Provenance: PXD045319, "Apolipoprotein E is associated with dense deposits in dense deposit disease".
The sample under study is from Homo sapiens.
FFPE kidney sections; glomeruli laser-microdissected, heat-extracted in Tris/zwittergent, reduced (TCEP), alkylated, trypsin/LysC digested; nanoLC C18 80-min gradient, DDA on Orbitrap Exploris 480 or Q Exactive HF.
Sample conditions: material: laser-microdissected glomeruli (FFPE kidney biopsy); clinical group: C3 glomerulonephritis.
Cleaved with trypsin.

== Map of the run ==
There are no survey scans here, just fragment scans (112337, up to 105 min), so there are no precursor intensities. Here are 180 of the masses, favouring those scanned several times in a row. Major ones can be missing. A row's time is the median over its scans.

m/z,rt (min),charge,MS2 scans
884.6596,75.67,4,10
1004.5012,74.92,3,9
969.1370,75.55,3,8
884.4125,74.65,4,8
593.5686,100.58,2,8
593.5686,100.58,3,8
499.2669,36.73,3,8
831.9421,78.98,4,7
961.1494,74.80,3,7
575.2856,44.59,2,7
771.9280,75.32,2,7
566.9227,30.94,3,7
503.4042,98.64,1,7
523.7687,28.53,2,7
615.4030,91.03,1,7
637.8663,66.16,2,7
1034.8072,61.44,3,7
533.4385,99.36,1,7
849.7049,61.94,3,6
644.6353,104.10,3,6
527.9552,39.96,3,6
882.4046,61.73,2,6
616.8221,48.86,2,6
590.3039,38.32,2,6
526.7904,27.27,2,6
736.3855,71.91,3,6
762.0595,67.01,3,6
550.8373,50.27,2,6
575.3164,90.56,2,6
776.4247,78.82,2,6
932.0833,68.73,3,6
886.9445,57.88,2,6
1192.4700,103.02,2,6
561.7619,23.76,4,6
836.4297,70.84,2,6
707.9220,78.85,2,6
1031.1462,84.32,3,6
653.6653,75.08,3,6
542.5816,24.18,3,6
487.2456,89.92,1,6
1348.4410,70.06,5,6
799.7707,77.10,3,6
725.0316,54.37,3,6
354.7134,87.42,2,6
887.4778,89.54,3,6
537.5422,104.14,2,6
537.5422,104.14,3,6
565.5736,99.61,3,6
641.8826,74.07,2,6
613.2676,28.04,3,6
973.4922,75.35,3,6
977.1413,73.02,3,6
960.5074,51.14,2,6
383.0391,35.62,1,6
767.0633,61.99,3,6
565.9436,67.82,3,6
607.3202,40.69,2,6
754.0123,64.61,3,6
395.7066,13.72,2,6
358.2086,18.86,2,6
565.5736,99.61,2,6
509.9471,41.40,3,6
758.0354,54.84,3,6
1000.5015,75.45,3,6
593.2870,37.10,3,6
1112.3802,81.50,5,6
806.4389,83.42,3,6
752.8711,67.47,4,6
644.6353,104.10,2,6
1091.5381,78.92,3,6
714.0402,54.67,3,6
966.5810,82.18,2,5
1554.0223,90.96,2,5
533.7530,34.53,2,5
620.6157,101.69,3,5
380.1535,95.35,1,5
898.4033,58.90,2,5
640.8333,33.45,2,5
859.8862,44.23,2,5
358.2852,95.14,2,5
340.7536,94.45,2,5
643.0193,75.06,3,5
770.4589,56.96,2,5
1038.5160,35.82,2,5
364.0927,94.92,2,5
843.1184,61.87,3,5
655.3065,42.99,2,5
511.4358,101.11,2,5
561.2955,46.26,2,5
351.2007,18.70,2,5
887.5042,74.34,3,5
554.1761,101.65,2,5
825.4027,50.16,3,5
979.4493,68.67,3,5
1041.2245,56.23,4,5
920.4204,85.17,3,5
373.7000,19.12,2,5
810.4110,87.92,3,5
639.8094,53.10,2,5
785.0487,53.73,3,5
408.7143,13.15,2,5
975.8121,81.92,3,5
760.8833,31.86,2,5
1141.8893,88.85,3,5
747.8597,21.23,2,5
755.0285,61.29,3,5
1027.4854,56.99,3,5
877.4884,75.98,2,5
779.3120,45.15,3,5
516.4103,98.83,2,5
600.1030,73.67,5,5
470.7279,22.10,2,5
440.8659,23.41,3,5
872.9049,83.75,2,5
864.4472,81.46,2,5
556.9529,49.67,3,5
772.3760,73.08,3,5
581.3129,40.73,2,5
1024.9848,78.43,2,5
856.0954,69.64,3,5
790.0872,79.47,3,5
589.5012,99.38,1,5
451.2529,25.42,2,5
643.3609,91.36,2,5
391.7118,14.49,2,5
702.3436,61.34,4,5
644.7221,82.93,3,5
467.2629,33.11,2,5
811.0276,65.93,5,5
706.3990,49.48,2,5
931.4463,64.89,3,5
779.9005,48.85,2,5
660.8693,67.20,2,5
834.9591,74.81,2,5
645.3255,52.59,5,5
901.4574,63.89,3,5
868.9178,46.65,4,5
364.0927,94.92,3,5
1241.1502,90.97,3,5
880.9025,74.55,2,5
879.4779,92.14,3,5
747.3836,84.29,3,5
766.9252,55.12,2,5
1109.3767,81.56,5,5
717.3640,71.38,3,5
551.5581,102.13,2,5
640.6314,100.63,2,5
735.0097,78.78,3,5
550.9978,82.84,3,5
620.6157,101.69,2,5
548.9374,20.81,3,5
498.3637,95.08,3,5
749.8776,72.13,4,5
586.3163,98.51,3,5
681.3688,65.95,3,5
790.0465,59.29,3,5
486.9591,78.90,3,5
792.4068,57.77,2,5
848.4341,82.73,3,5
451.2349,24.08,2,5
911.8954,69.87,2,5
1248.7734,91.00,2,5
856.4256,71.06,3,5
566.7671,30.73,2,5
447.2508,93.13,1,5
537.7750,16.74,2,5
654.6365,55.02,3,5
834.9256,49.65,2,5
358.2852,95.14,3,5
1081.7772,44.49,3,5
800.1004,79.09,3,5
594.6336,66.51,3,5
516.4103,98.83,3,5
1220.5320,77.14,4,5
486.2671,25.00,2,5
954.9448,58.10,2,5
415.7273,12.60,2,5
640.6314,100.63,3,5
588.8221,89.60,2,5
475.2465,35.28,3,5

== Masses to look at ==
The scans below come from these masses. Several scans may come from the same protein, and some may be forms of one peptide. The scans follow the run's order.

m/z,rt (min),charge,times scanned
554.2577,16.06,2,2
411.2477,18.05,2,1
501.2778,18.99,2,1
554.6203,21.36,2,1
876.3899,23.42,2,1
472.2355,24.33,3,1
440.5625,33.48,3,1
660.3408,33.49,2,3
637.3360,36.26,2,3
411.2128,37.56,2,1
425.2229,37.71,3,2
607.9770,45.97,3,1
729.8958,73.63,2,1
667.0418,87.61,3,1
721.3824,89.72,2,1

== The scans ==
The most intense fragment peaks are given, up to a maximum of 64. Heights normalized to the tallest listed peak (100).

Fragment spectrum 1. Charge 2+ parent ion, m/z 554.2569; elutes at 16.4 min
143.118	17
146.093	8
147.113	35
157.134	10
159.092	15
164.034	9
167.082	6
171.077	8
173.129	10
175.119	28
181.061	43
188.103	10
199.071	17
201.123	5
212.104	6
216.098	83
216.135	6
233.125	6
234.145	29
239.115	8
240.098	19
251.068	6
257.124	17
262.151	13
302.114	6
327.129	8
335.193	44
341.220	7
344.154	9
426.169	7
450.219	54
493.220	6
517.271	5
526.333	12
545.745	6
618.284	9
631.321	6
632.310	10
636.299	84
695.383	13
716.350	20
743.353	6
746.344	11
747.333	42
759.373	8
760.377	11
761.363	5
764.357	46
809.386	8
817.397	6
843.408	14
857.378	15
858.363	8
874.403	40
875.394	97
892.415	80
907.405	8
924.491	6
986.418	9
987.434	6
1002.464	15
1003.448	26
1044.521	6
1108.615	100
Explained peaks: [(147.113, "y1 +K"), (234.145, "y2 +S"), (335.193, "y3 +T"), (450.219, "y4 +D"), (636.299, "y5 +W"), (764.357, "y6 +Q"), (892.415, "y7 +Q"), (216.098, "b2 +SQ"), (344.154, "b3 +Q"), (216.135, "y2-H2O"), (618.284, "y5-H2O"), (746.344, "y6-H2O"), (747.333, "y6-NH3"), (874.403, "y7-H2O"), (875.394, "y7-NH3"), (1002.464, "y8-H2O"), (1003.448, "y8-NH3"), (199.071, "b2-NH3"), (327.129, "b3-NH3"), (188.103, "a2"), (545.745, "p-NH3++"), (257.124, "internal-QQ"), (302.114, "internal-WD"), (159.092, "W immonium")]
Matches:
  SQQQWDTSK (0.99)
From: Spectrin beta chain, non-erythrocytic 1 (SPTBN1, Q01082)

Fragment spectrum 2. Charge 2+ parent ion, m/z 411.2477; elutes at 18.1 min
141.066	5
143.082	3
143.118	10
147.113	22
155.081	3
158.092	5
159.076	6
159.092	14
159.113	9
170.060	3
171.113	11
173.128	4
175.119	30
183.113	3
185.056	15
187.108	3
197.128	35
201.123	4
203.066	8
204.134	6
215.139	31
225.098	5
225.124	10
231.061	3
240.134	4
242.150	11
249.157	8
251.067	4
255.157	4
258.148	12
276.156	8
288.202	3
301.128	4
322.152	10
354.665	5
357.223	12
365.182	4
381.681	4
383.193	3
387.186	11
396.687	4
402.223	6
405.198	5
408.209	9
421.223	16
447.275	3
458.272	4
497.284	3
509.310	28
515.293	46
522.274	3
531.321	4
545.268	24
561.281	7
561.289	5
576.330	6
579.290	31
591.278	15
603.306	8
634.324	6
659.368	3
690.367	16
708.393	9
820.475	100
Explained peaks: [(147.113, "y1 +K"), (509.310, "y5"), (255.157, "y5++"), (171.113, "b2 +LG"), (242.150, "b3 +A"), (201.123, "y2-NH3"), (143.118, "a2")]
Matches:
  LGAAPPPAK (0.90)
From: Vacuolar protein sorting-associated protein 18 homolog (VPS18, Q9P253)

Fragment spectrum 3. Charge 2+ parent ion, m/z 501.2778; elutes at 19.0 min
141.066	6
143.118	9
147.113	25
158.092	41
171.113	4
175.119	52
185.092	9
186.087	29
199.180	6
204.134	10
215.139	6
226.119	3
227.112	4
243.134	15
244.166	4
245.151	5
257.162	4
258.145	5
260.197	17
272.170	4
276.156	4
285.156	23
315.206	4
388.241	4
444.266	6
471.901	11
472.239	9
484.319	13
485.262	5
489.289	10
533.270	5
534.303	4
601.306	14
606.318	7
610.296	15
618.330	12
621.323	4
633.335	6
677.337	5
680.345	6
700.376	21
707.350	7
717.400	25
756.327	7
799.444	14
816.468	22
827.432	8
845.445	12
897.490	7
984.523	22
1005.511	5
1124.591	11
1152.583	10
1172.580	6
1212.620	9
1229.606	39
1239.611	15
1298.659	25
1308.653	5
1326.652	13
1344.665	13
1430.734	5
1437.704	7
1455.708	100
Explained peaks: [(175.119, "y1 +R"), (388.241, "y3 +GR"), (489.289, "y4 +T"), (245.151, "y4++"), (618.330, "y5 +E"), (717.400, "y6 +V"), (816.468, "y7 +V"), (186.087, "b2 +NA"), (285.156, "b3 +V"), (827.432, "b8"), (601.306, "y5-NH3"), (700.376, "y6-NH3"), (799.444, "y7-NH3"), (158.092, "a2"), (257.162, "a3")]
Matches:
  NAVVETGRR (0.99)
From: Spectrin beta chain, non-erythrocytic 1 (SPTBN1, Q01082)

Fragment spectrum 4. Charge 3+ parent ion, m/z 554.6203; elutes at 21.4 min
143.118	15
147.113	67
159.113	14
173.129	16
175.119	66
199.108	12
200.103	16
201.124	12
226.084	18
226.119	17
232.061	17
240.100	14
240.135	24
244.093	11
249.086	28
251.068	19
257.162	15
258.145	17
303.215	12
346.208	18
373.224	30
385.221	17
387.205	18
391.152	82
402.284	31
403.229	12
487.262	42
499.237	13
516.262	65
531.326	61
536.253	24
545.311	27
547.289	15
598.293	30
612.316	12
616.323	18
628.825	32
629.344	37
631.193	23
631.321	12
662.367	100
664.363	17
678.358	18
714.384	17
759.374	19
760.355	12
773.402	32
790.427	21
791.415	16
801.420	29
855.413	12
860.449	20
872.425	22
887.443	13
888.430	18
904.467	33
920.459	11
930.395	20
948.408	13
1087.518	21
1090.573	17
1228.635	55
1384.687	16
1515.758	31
Explained peaks: [(147.113, "y1 +K"), (303.215, "y2 +R"), (402.284, "y3 +V"), (531.326, "y4 +E"), (662.367, "y5 +M"), (790.427, "y6 +Q"), (904.467, "y7 +N"), (257.162, "b2 +KQ"), (385.221, "b3 +Q"), (516.262, "b4 +M"), (629.344, "b5 +L"), (872.425, "b7 +EN"), (1515.758, "b12"), (773.402, "y6-NH3"), (387.205, "y6-NH3++"), (887.443, "y7-NH3"), (240.135, "b2-NH3"), (499.237, "b4-NH3"), (612.316, "b5-NH3"), (855.413, "b7-NH3")]
Matches:
  KQQMLENQMEVRK (0.99)
From: Spectrin beta chain, non-erythrocytic 1 (SPTBN1, Q01082)

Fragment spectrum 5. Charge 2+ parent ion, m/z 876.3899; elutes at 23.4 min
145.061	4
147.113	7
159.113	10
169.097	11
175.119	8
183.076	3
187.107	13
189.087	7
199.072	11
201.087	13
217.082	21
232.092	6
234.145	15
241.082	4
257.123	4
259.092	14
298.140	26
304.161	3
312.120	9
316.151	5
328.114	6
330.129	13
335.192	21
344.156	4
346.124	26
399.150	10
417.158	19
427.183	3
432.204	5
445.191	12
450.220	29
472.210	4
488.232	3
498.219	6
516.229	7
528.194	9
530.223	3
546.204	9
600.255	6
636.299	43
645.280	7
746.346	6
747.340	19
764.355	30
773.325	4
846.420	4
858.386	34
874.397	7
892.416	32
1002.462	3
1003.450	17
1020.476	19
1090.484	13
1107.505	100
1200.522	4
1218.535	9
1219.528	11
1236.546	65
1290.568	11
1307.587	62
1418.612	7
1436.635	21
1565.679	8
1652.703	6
Against scan 1, this peptide measures about 644.27 Da heavier. Shared peaks include scan 1's y1, y2, y3, y4, y5, y6 and y7.
Explained peaks: [(147.113, "y1 +K"), (234.145, "y2 +S"), (335.192, "y3 +T"), (450.220, "y4 +D"), (636.299, "y5 +W"), (764.355, "y6 +Q"), (892.416, "y7 +Q"), (1020.476, "y8 +Q"), (1107.505, "y9 +S"), (1236.546, "y10 +E"), (1307.587, "y11 +A"), (1436.635, "y12 +E"), (1565.679, "y13 +E"), (1652.703, "y14 +S"), (187.107, "b2 +VS"), (316.151, "b3 +E"), (445.191, "b4 +E"), (516.229, "b5 +A"), (432.204, "y4-H2O"), (746.346, "y6-H2O"), (1002.462, "y8-H2O"), (1003.450, "y8-NH3"), (1090.484, "y9-NH3"), (1218.535, "y10-H2O"), (1219.528, "y10-NH3"), (1290.568, "y11-NH3"), (1418.612, "y12-H2O"), (169.097, "b2-H2O"), (298.140, "b3-H2O"), (427.183, "b4-H2O"), (498.219, "b5-H2O"), (159.113, "a2"), (488.232, "a5"), (183.076, "internal-EA-H2O"), (189.087, "internal-TS"), (199.072, "internal-SE-H2O"), (201.087, "internal-EA"), (217.082, "internal-SE"), (241.082, "internal-EE-H2O"), (257.123, "internal-QQ"), (259.092, "internal-EE"), (312.120, "internal-EEA-H2O"), (328.114, "internal-SEE-H2O"), (330.129, "internal-EEA"), (344.156, "internal-SQQ"), (346.124, "internal-SEE"), (417.158, "internal-SEEA")]
Matches:
  VSEEAESQQQWDTSK (0.99)
From: Spectrin beta chain, non-erythrocytic 1 (SPTBN1, Q01082)

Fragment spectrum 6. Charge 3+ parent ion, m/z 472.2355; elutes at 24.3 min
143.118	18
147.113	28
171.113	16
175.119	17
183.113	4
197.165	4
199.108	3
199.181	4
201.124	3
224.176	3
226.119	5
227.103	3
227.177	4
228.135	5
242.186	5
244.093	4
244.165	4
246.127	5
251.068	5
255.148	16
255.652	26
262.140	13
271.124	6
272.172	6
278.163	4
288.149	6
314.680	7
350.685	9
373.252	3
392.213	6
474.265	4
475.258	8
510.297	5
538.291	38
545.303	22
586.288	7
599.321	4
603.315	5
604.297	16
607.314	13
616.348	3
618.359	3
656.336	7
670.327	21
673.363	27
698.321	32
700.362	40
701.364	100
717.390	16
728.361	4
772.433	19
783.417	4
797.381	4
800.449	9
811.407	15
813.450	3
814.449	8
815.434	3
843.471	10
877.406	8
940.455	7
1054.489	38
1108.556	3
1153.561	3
Explained peaks: [(147.113, "y1 +K"), (262.140, "y2 +D"), (475.258, "y4 +NV"), (604.297, "y5 +E"), (877.406, "y7 +C(cam)L"), (288.149, "b2 +MR"), (538.291, "b4 +IH"), (698.321, "b5 +C(cam)"), (811.407, "b6 +L"), (940.455, "b7 +E"), (1054.489, "b8 +N"), (1153.561, "b9 +V"), (586.288, "y5-H2O"), (700.362, "y6-NH3"), (350.685, "y6-NH3++"), (271.124, "b2-NH3"), (510.297, "a4"), (670.327, "a5"), (783.417, "a6")]
Matches:
  MRIHC(cam)LENVDK (0.99)
From: Spectrin beta chain, non-erythrocytic 1 (SPTBN1, Q01082) (or a close relative)

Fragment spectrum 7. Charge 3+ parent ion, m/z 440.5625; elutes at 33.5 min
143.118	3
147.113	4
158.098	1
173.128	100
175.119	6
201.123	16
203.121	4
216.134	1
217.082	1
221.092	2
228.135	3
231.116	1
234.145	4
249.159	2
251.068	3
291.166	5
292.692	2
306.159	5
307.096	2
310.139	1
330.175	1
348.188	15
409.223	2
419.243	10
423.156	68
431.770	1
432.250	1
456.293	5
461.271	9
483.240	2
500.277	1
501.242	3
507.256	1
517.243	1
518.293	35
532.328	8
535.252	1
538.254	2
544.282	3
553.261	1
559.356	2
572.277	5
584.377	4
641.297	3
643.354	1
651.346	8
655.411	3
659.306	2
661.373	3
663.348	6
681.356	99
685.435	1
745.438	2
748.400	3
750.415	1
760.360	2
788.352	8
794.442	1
Explained peaks: [(175.119, "y1 +R"), (306.159, "y2 +M"), (419.243, "y3 +L"), (532.328, "y4 +L"), (661.373, "y5 +E"), (748.400, "y6 +S"), (501.242, "b4"), (572.277, "b5 +A"), (659.306, "b6 +S"), (788.352, "b7 +E"), (643.354, "y5-H2O"), (641.297, "b6-H2O"), (544.282, "a5"), (760.360, "a7")]
Matches:
  NRETASELLMR (0.90)
From: Spectrin beta chain, non-erythrocytic 1 (SPTBN1, Q01082)
Probably co-isolated: SLYGLGGSK/2 at m/z 441.24, with y1 147.113, b2 201.123, y2 234.145, y3 291.166, y4 348.188, y5 461.271, y6 518.293, y7 681.356, y8 794.442

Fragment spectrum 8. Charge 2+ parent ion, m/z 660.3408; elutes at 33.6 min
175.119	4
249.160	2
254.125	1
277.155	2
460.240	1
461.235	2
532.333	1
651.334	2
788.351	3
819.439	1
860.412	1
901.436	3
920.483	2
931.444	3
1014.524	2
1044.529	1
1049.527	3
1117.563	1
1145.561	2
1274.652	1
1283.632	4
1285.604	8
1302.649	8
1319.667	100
The same neutral mass as scan 7, in a different charge state and at about the same time. Shared peaks include scan 7's b7, y1 and y4.
Explained peaks: [(175.119, "y1 +R"), (532.333, "y4 +LLM"), (819.439, "y7 +ASE"), (920.483, "y8 +T"), (1049.527, "y9 +E"), (788.351, "b7"), (901.436, "b8 +L"), (1014.524, "b9 +L"), (1145.561, "b10 +M"), (254.125, "b2-NH3"), (1117.563, "a10"), (651.334, "p-H2O++"), (1319.667, "p")]
Matches:
  NRETASELLMR (0.99)
From: Spectrin beta chain, non-erythrocytic 1 (SPTBN1, Q01082)

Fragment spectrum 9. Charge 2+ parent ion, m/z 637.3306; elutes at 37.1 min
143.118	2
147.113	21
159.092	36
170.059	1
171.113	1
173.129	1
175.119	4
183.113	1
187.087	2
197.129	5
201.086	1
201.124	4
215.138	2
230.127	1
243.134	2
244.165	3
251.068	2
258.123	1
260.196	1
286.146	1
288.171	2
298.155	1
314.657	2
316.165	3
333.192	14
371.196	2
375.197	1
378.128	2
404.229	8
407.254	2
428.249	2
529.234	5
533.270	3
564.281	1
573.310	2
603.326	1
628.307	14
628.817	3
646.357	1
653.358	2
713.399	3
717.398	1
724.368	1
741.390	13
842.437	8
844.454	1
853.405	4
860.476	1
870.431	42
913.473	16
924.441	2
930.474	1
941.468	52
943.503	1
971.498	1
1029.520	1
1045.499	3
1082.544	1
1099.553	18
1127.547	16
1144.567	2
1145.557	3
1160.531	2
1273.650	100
Explained peaks: [(147.113, "y1 +K"), (333.192, "y2 +W"), (404.229, "y3 +A"), (533.270, "y4 +E"), (646.357, "y5 +L"), (529.234, "b4"), (628.307, "b5 +V"), (314.657, "b5++"), (741.390, "b6 +L"), (371.196, "b6++"), (870.431, "b7 +E"), (941.468, "b8 +A"), (1127.547, "b9 +W"), (564.281, "b9++"), (316.165, "y2-NH3"), (1099.553, "y9-H2O"), (724.368, "b6-NH3"), (853.405, "b7-NH3"), (924.441, "b8-NH3"), (842.437, "a7"), (913.473, "a8"), (628.817, "p-NH3++"), (1273.650, "p"), (201.086, "internal-EA"), (215.138, "internal-LE-CO"), (230.127, "internal-AW-CO"), (243.134, "internal-LE"), (258.123, "internal-AW"), (159.092, "W immonium")]
Matches:
  RENEVLEAWK (0.99)
From: Spectrin beta chain, non-erythrocytic 1 (SPTBN1, Q01082)

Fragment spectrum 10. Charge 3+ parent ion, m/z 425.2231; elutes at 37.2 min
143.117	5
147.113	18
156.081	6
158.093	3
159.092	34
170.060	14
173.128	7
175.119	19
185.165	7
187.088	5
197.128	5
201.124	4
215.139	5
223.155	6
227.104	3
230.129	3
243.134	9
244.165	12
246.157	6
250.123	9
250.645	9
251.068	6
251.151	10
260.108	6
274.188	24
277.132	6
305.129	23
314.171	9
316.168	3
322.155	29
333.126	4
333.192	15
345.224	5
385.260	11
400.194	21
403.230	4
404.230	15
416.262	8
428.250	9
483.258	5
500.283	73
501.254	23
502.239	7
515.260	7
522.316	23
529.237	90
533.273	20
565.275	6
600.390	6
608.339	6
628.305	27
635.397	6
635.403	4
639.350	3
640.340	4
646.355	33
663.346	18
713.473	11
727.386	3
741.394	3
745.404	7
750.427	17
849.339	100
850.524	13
The same neutral mass as scan 9, in a different charge state and at about the same time. Recurring here: that scan's b4, b5, b6, y1, y2, y3, y4 and y5.
Explained peaks: [(147.113, "y1 +K"), (333.192, "y2 +W"), (404.230, "y3 +A"), (533.273, "y4 +E"), (646.355, "y5 +L"), (400.194, "b3 +REN"), (529.237, "b4 +E"), (628.305, "b5 +V"), (741.394, "b6 +L"), (316.168, "y2-NH3"), (515.260, "y4-H2O"), (314.171, "internal-LEA"), (159.092, "W immonium")]
Matches:
  RENEVLEAWK (0.99)
From: Spectrin beta chain, non-erythrocytic 1 (SPTBN1, Q01082)

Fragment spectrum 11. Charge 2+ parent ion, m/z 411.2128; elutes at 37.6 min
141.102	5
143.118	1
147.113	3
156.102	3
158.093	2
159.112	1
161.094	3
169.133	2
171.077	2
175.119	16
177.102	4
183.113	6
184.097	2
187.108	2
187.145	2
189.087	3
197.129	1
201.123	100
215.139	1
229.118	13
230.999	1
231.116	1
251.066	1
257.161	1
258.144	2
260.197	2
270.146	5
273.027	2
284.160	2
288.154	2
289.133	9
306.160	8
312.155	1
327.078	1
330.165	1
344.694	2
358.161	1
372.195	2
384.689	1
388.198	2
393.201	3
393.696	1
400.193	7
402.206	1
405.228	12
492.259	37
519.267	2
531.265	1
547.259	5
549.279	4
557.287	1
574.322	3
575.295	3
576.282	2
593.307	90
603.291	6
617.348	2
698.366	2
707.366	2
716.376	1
Explained peaks: [(175.119, "y1 +R"), (306.160, "y2 +M"), (405.228, "y3 +V"), (492.259, "y4 +S"), (593.307, "y5 +T"), (229.118, "b2 +DL"), (330.165, "b3 +T"), (158.093, "y1-NH3"), (289.133, "y2-NH3"), (388.198, "y3-NH3"), (575.295, "y5-H2O"), (576.282, "y5-NH3"), (288.154, "y5-H2O++"), (344.694, "y6-H2O++"), (312.155, "b3-H2O"), (201.123, "a2"), (402.206, "p-H2O++"), (159.112, "internal-SV-CO"), (171.077, "internal-TS-H2O"), (187.108, "internal-SV"), (187.145, "internal-LT-CO"), (189.087, "internal-TS"), (197.129, "internal-LT-H2O"), (215.139, "internal-LT"), (231.116, "internal-VM")]
Matches:
  DLTSVMR (0.99)
From: Spectrin beta chain, non-erythrocytic 1 (SPTBN1, Q01082)

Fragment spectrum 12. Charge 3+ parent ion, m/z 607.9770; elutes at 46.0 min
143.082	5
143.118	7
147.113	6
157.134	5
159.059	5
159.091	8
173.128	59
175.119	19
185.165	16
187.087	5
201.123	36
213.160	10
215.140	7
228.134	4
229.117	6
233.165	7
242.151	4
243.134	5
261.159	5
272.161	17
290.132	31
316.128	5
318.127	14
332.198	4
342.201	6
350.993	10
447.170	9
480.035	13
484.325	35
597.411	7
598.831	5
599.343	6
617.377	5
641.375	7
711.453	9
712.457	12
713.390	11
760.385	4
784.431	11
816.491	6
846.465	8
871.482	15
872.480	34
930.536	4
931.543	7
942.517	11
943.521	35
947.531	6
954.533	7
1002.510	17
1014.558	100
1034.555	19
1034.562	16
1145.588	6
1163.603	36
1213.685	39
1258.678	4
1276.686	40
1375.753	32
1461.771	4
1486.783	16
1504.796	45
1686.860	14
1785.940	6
Explained peaks: [(175.119, "y1 +R"), (617.377, "y5"), (947.531, "y8 +TTQ"), (1034.562, "y9 +S"), (1163.603, "y10 +E"), (1276.686, "y11 +L"), (1375.753, "y12 +V"), (1504.796, "y13 +E"), (318.127, "b2 +MW"), (447.170, "b3 +E"), (1145.588, "y10-H2O"), (1258.678, "y11-H2O"), (1486.783, "y13-H2O"), (290.132, "a2"), (342.201, "internal-EVL"), (159.091, "W immonium")]
Matches:
  MWEVLESTTQTK(me)AQR (0.85)
  something unlisted (0.15)
From: Spectrin beta chain, non-erythrocytic 1 (SPTBN1, Q01082)

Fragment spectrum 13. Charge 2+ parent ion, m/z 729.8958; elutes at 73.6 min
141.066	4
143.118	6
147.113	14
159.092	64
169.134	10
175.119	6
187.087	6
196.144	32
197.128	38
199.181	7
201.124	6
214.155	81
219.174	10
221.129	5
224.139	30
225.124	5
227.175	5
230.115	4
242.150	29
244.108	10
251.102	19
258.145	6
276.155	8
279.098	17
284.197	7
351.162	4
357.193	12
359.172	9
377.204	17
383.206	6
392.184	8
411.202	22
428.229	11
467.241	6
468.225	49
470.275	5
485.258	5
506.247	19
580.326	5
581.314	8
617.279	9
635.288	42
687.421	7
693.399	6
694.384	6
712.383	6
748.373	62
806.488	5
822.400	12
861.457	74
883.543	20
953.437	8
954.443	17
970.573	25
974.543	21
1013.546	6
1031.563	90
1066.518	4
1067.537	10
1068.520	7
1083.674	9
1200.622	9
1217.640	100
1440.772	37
Explained peaks: [(147.113, "y1 +K"), (276.155, "y2 +E"), (377.204, "y3 +T"), (506.247, "y4 +E"), (635.288, "y5 +E"), (748.373, "y6 +I"), (861.457, "y7 +L"), (974.543, "y8 +L"), (1031.563, "y9 +G"), (1217.640, "y10 +W"), (242.150, "b2 +QL"), (428.229, "b3 +W"), (258.145, "y2-H2O"), (617.279, "y5-H2O"), (1013.546, "y9-H2O"), (1200.622, "y10-NH3"), (224.139, "b2-H2O"), (225.124, "b2-NH3"), (411.202, "b3-NH3"), (467.241, "b4-H2O"), (468.225, "b4-NH3"), (580.326, "b5-H2O"), (581.314, "b5-NH3"), (806.488, "b7-H2O"), (214.155, "a2"), (199.181, "internal-LL-CO"), (227.175, "internal-LL"), (244.108, "internal-WG"), (284.197, "internal-GLL"), (357.193, "internal-LWG"), (470.275, "internal-LWGL"), (485.258, "internal-LIEE"), (159.092, "W immonium")]
Matches:
  QLWGLLIEETEK (0.99)
From: Spectrin beta chain, non-erythrocytic 1 (SPTBN1, Q01082)

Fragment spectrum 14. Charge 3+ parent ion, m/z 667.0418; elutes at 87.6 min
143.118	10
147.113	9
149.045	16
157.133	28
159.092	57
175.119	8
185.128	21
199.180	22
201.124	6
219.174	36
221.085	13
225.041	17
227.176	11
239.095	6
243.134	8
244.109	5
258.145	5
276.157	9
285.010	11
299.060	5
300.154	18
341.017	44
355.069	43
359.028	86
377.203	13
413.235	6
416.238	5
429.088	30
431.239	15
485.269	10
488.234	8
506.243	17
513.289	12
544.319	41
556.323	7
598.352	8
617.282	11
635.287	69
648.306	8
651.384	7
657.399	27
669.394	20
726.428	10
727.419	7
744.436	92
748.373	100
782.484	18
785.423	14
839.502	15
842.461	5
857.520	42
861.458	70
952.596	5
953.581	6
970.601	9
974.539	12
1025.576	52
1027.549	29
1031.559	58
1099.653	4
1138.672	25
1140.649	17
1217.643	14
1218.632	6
Relative to scan 13, the neutral mass is about 540.33 Da heavier. Recurring here: that scan's y3, y4, y5, y6, y7, y8, y9 and y10. Shifted by that mass: that scan's b2 to 782.484 (b7 here).
Explained peaks: [(147.113, "y1 +K"), (276.157, "y2 +E"), (377.203, "y3 +T"), (506.243, "y4 +E"), (635.287, "y5 +E"), (748.373, "y6 +I"), (861.458, "y7 +L"), (431.239, "y7++"), (974.539, "y8 +L"), (1031.559, "y9 +G"), (1217.643, "y10 +W"), (185.128, "b2 +LA"), (300.154, "b3 +D"), (413.235, "b4 +L"), (669.394, "b6 +KQ"), (782.484, "b7 +L"), (1025.576, "b9 +WG"), (513.289, "b9++"), (1138.672, "b10 +L"), (258.145, "y2-H2O"), (488.234, "y4-H2O"), (617.282, "y5-H2O"), (785.423, "y13-NH3++"), (651.384, "b6-H2O"), (157.133, "a2"), (199.180, "internal-LL-CO"), (227.176, "internal-LL"), (243.134, "internal-IE"), (244.109, "internal-WG"), (485.269, "internal-DLKQ"), (556.323, "internal-KQLW"), (159.092, "W immonium")]
Matches:
  LADLKQLWGLLIEETEK (0.99)
From: Spectrin beta chain, non-erythrocytic 1 (SPTBN1, Q01082)
Probably co-isolated: MKEPLSVLEILSLIQQR/3 at m/z 666.39, with y1 175.119, y4 544.319, y6 744.436, y7 857.520, y8 970.601, b9 1027.549, y9 1099.653

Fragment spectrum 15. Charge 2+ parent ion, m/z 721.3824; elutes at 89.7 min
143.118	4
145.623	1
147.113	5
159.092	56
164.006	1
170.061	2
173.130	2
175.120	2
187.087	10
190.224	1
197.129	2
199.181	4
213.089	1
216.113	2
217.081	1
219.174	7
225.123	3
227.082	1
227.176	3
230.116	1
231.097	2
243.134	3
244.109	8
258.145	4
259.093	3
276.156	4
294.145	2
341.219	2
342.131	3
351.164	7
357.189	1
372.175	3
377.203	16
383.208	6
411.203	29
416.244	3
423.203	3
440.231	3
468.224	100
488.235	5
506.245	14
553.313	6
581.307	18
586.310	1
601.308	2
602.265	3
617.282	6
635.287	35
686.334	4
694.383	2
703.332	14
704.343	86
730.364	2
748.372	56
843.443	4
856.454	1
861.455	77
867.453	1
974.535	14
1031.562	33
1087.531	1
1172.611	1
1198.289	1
Compared with scan 13, the neutral mass is about 17.03 Da lighter. The peaks in common include scan 13's y2, y3, y4, y5, y6, y7, y8 and y9. Shifted by that mass: that scan's b2 to 225.123, b3 to 411.203.
Explained peaks: [(147.113, "y1 +K"), (276.156, "y2 +E"), (377.203, "y3 +T"), (506.245, "y4 +E"), (635.287, "y5 +E"), (748.372, "y6 +I"), (861.455, "y7 +L"), (974.535, "y8 +L"), (1031.562, "y9 +G"), (225.123, "b2 +(pyro)-QL"), (411.203, "b3 +W"), (468.224, "b4 +G"), (581.307, "b5 +L"), (258.145, "y2-H2O"), (488.235, "y4-H2O"), (617.282, "y5-H2O"), (730.364, "y6-H2O"), (843.443, "y7-H2O"), (197.129, "a2"), (383.208, "a3"), (440.231, "a4"), (553.313, "a5"), (199.181, "internal-LL-CO"), (213.089, "internal-ET-H2O"), (216.113, "internal-WG-CO"), (227.176, "internal-LL"), (231.097, "internal-ET"), (243.134, "internal-IE"), (244.109, "internal-WG"), (259.093, "internal-EE"), (357.189, "internal-LWG"), (372.175, "internal-IEE"), (159.092, "W immonium")]
Matches:
  (pyro)-QLWGLLIEETEK (0.99)
From: Spectrin beta chain, non-erythrocytic 1 (SPTBN1, Q01082)

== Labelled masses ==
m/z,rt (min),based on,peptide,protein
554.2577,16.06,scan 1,SQQQWDTSK,SPTBN1
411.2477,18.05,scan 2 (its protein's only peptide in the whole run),LGAAPPPAK,VPS18 (rests on one peptide)
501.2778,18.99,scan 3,NAVVETGRR,SPTBN1
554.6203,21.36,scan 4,KQQMLENQMEVRK,SPTBN1
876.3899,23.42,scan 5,VSEEAESQQQWDTSK,SPTBN1
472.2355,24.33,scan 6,MRIHC(cam)LENVDK,SPTBN1 (or a close relative)
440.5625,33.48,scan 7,NRETASELLMR,SPTBN1
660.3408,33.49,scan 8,NRETASELLMR,SPTBN1
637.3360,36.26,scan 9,RENEVLEAWK,SPTBN1
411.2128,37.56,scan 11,DLTSVMR,SPTBN1
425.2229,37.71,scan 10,RENEVLEAWK,SPTBN1
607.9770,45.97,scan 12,MWEVLESTTQTK(me)AQR,SPTBN1
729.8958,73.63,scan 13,QLWGLLIEETEK,SPTBN1
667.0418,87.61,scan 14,LADLKQLWGLLIEETEK,SPTBN1
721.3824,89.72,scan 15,(pyro)-QLWGLLIEETEK,SPTBN1

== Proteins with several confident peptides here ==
- Scans 1, 3, 4, 5, 6, 7, 8, 9, 10, 11, 12, 13, 14 and 15: 11 peptides of Spectrin beta chain, non-erythrocytic 1 (SPTBN1, Q01082). These scans cover residues 108-118, 669-675, 1226-1234, 1260-1270, 1361-1375, 1421-1433, 1567-1583, 1885-1894 and 2109-2123 of its 2364 residues. 1 of the peptides could also come from a close relative.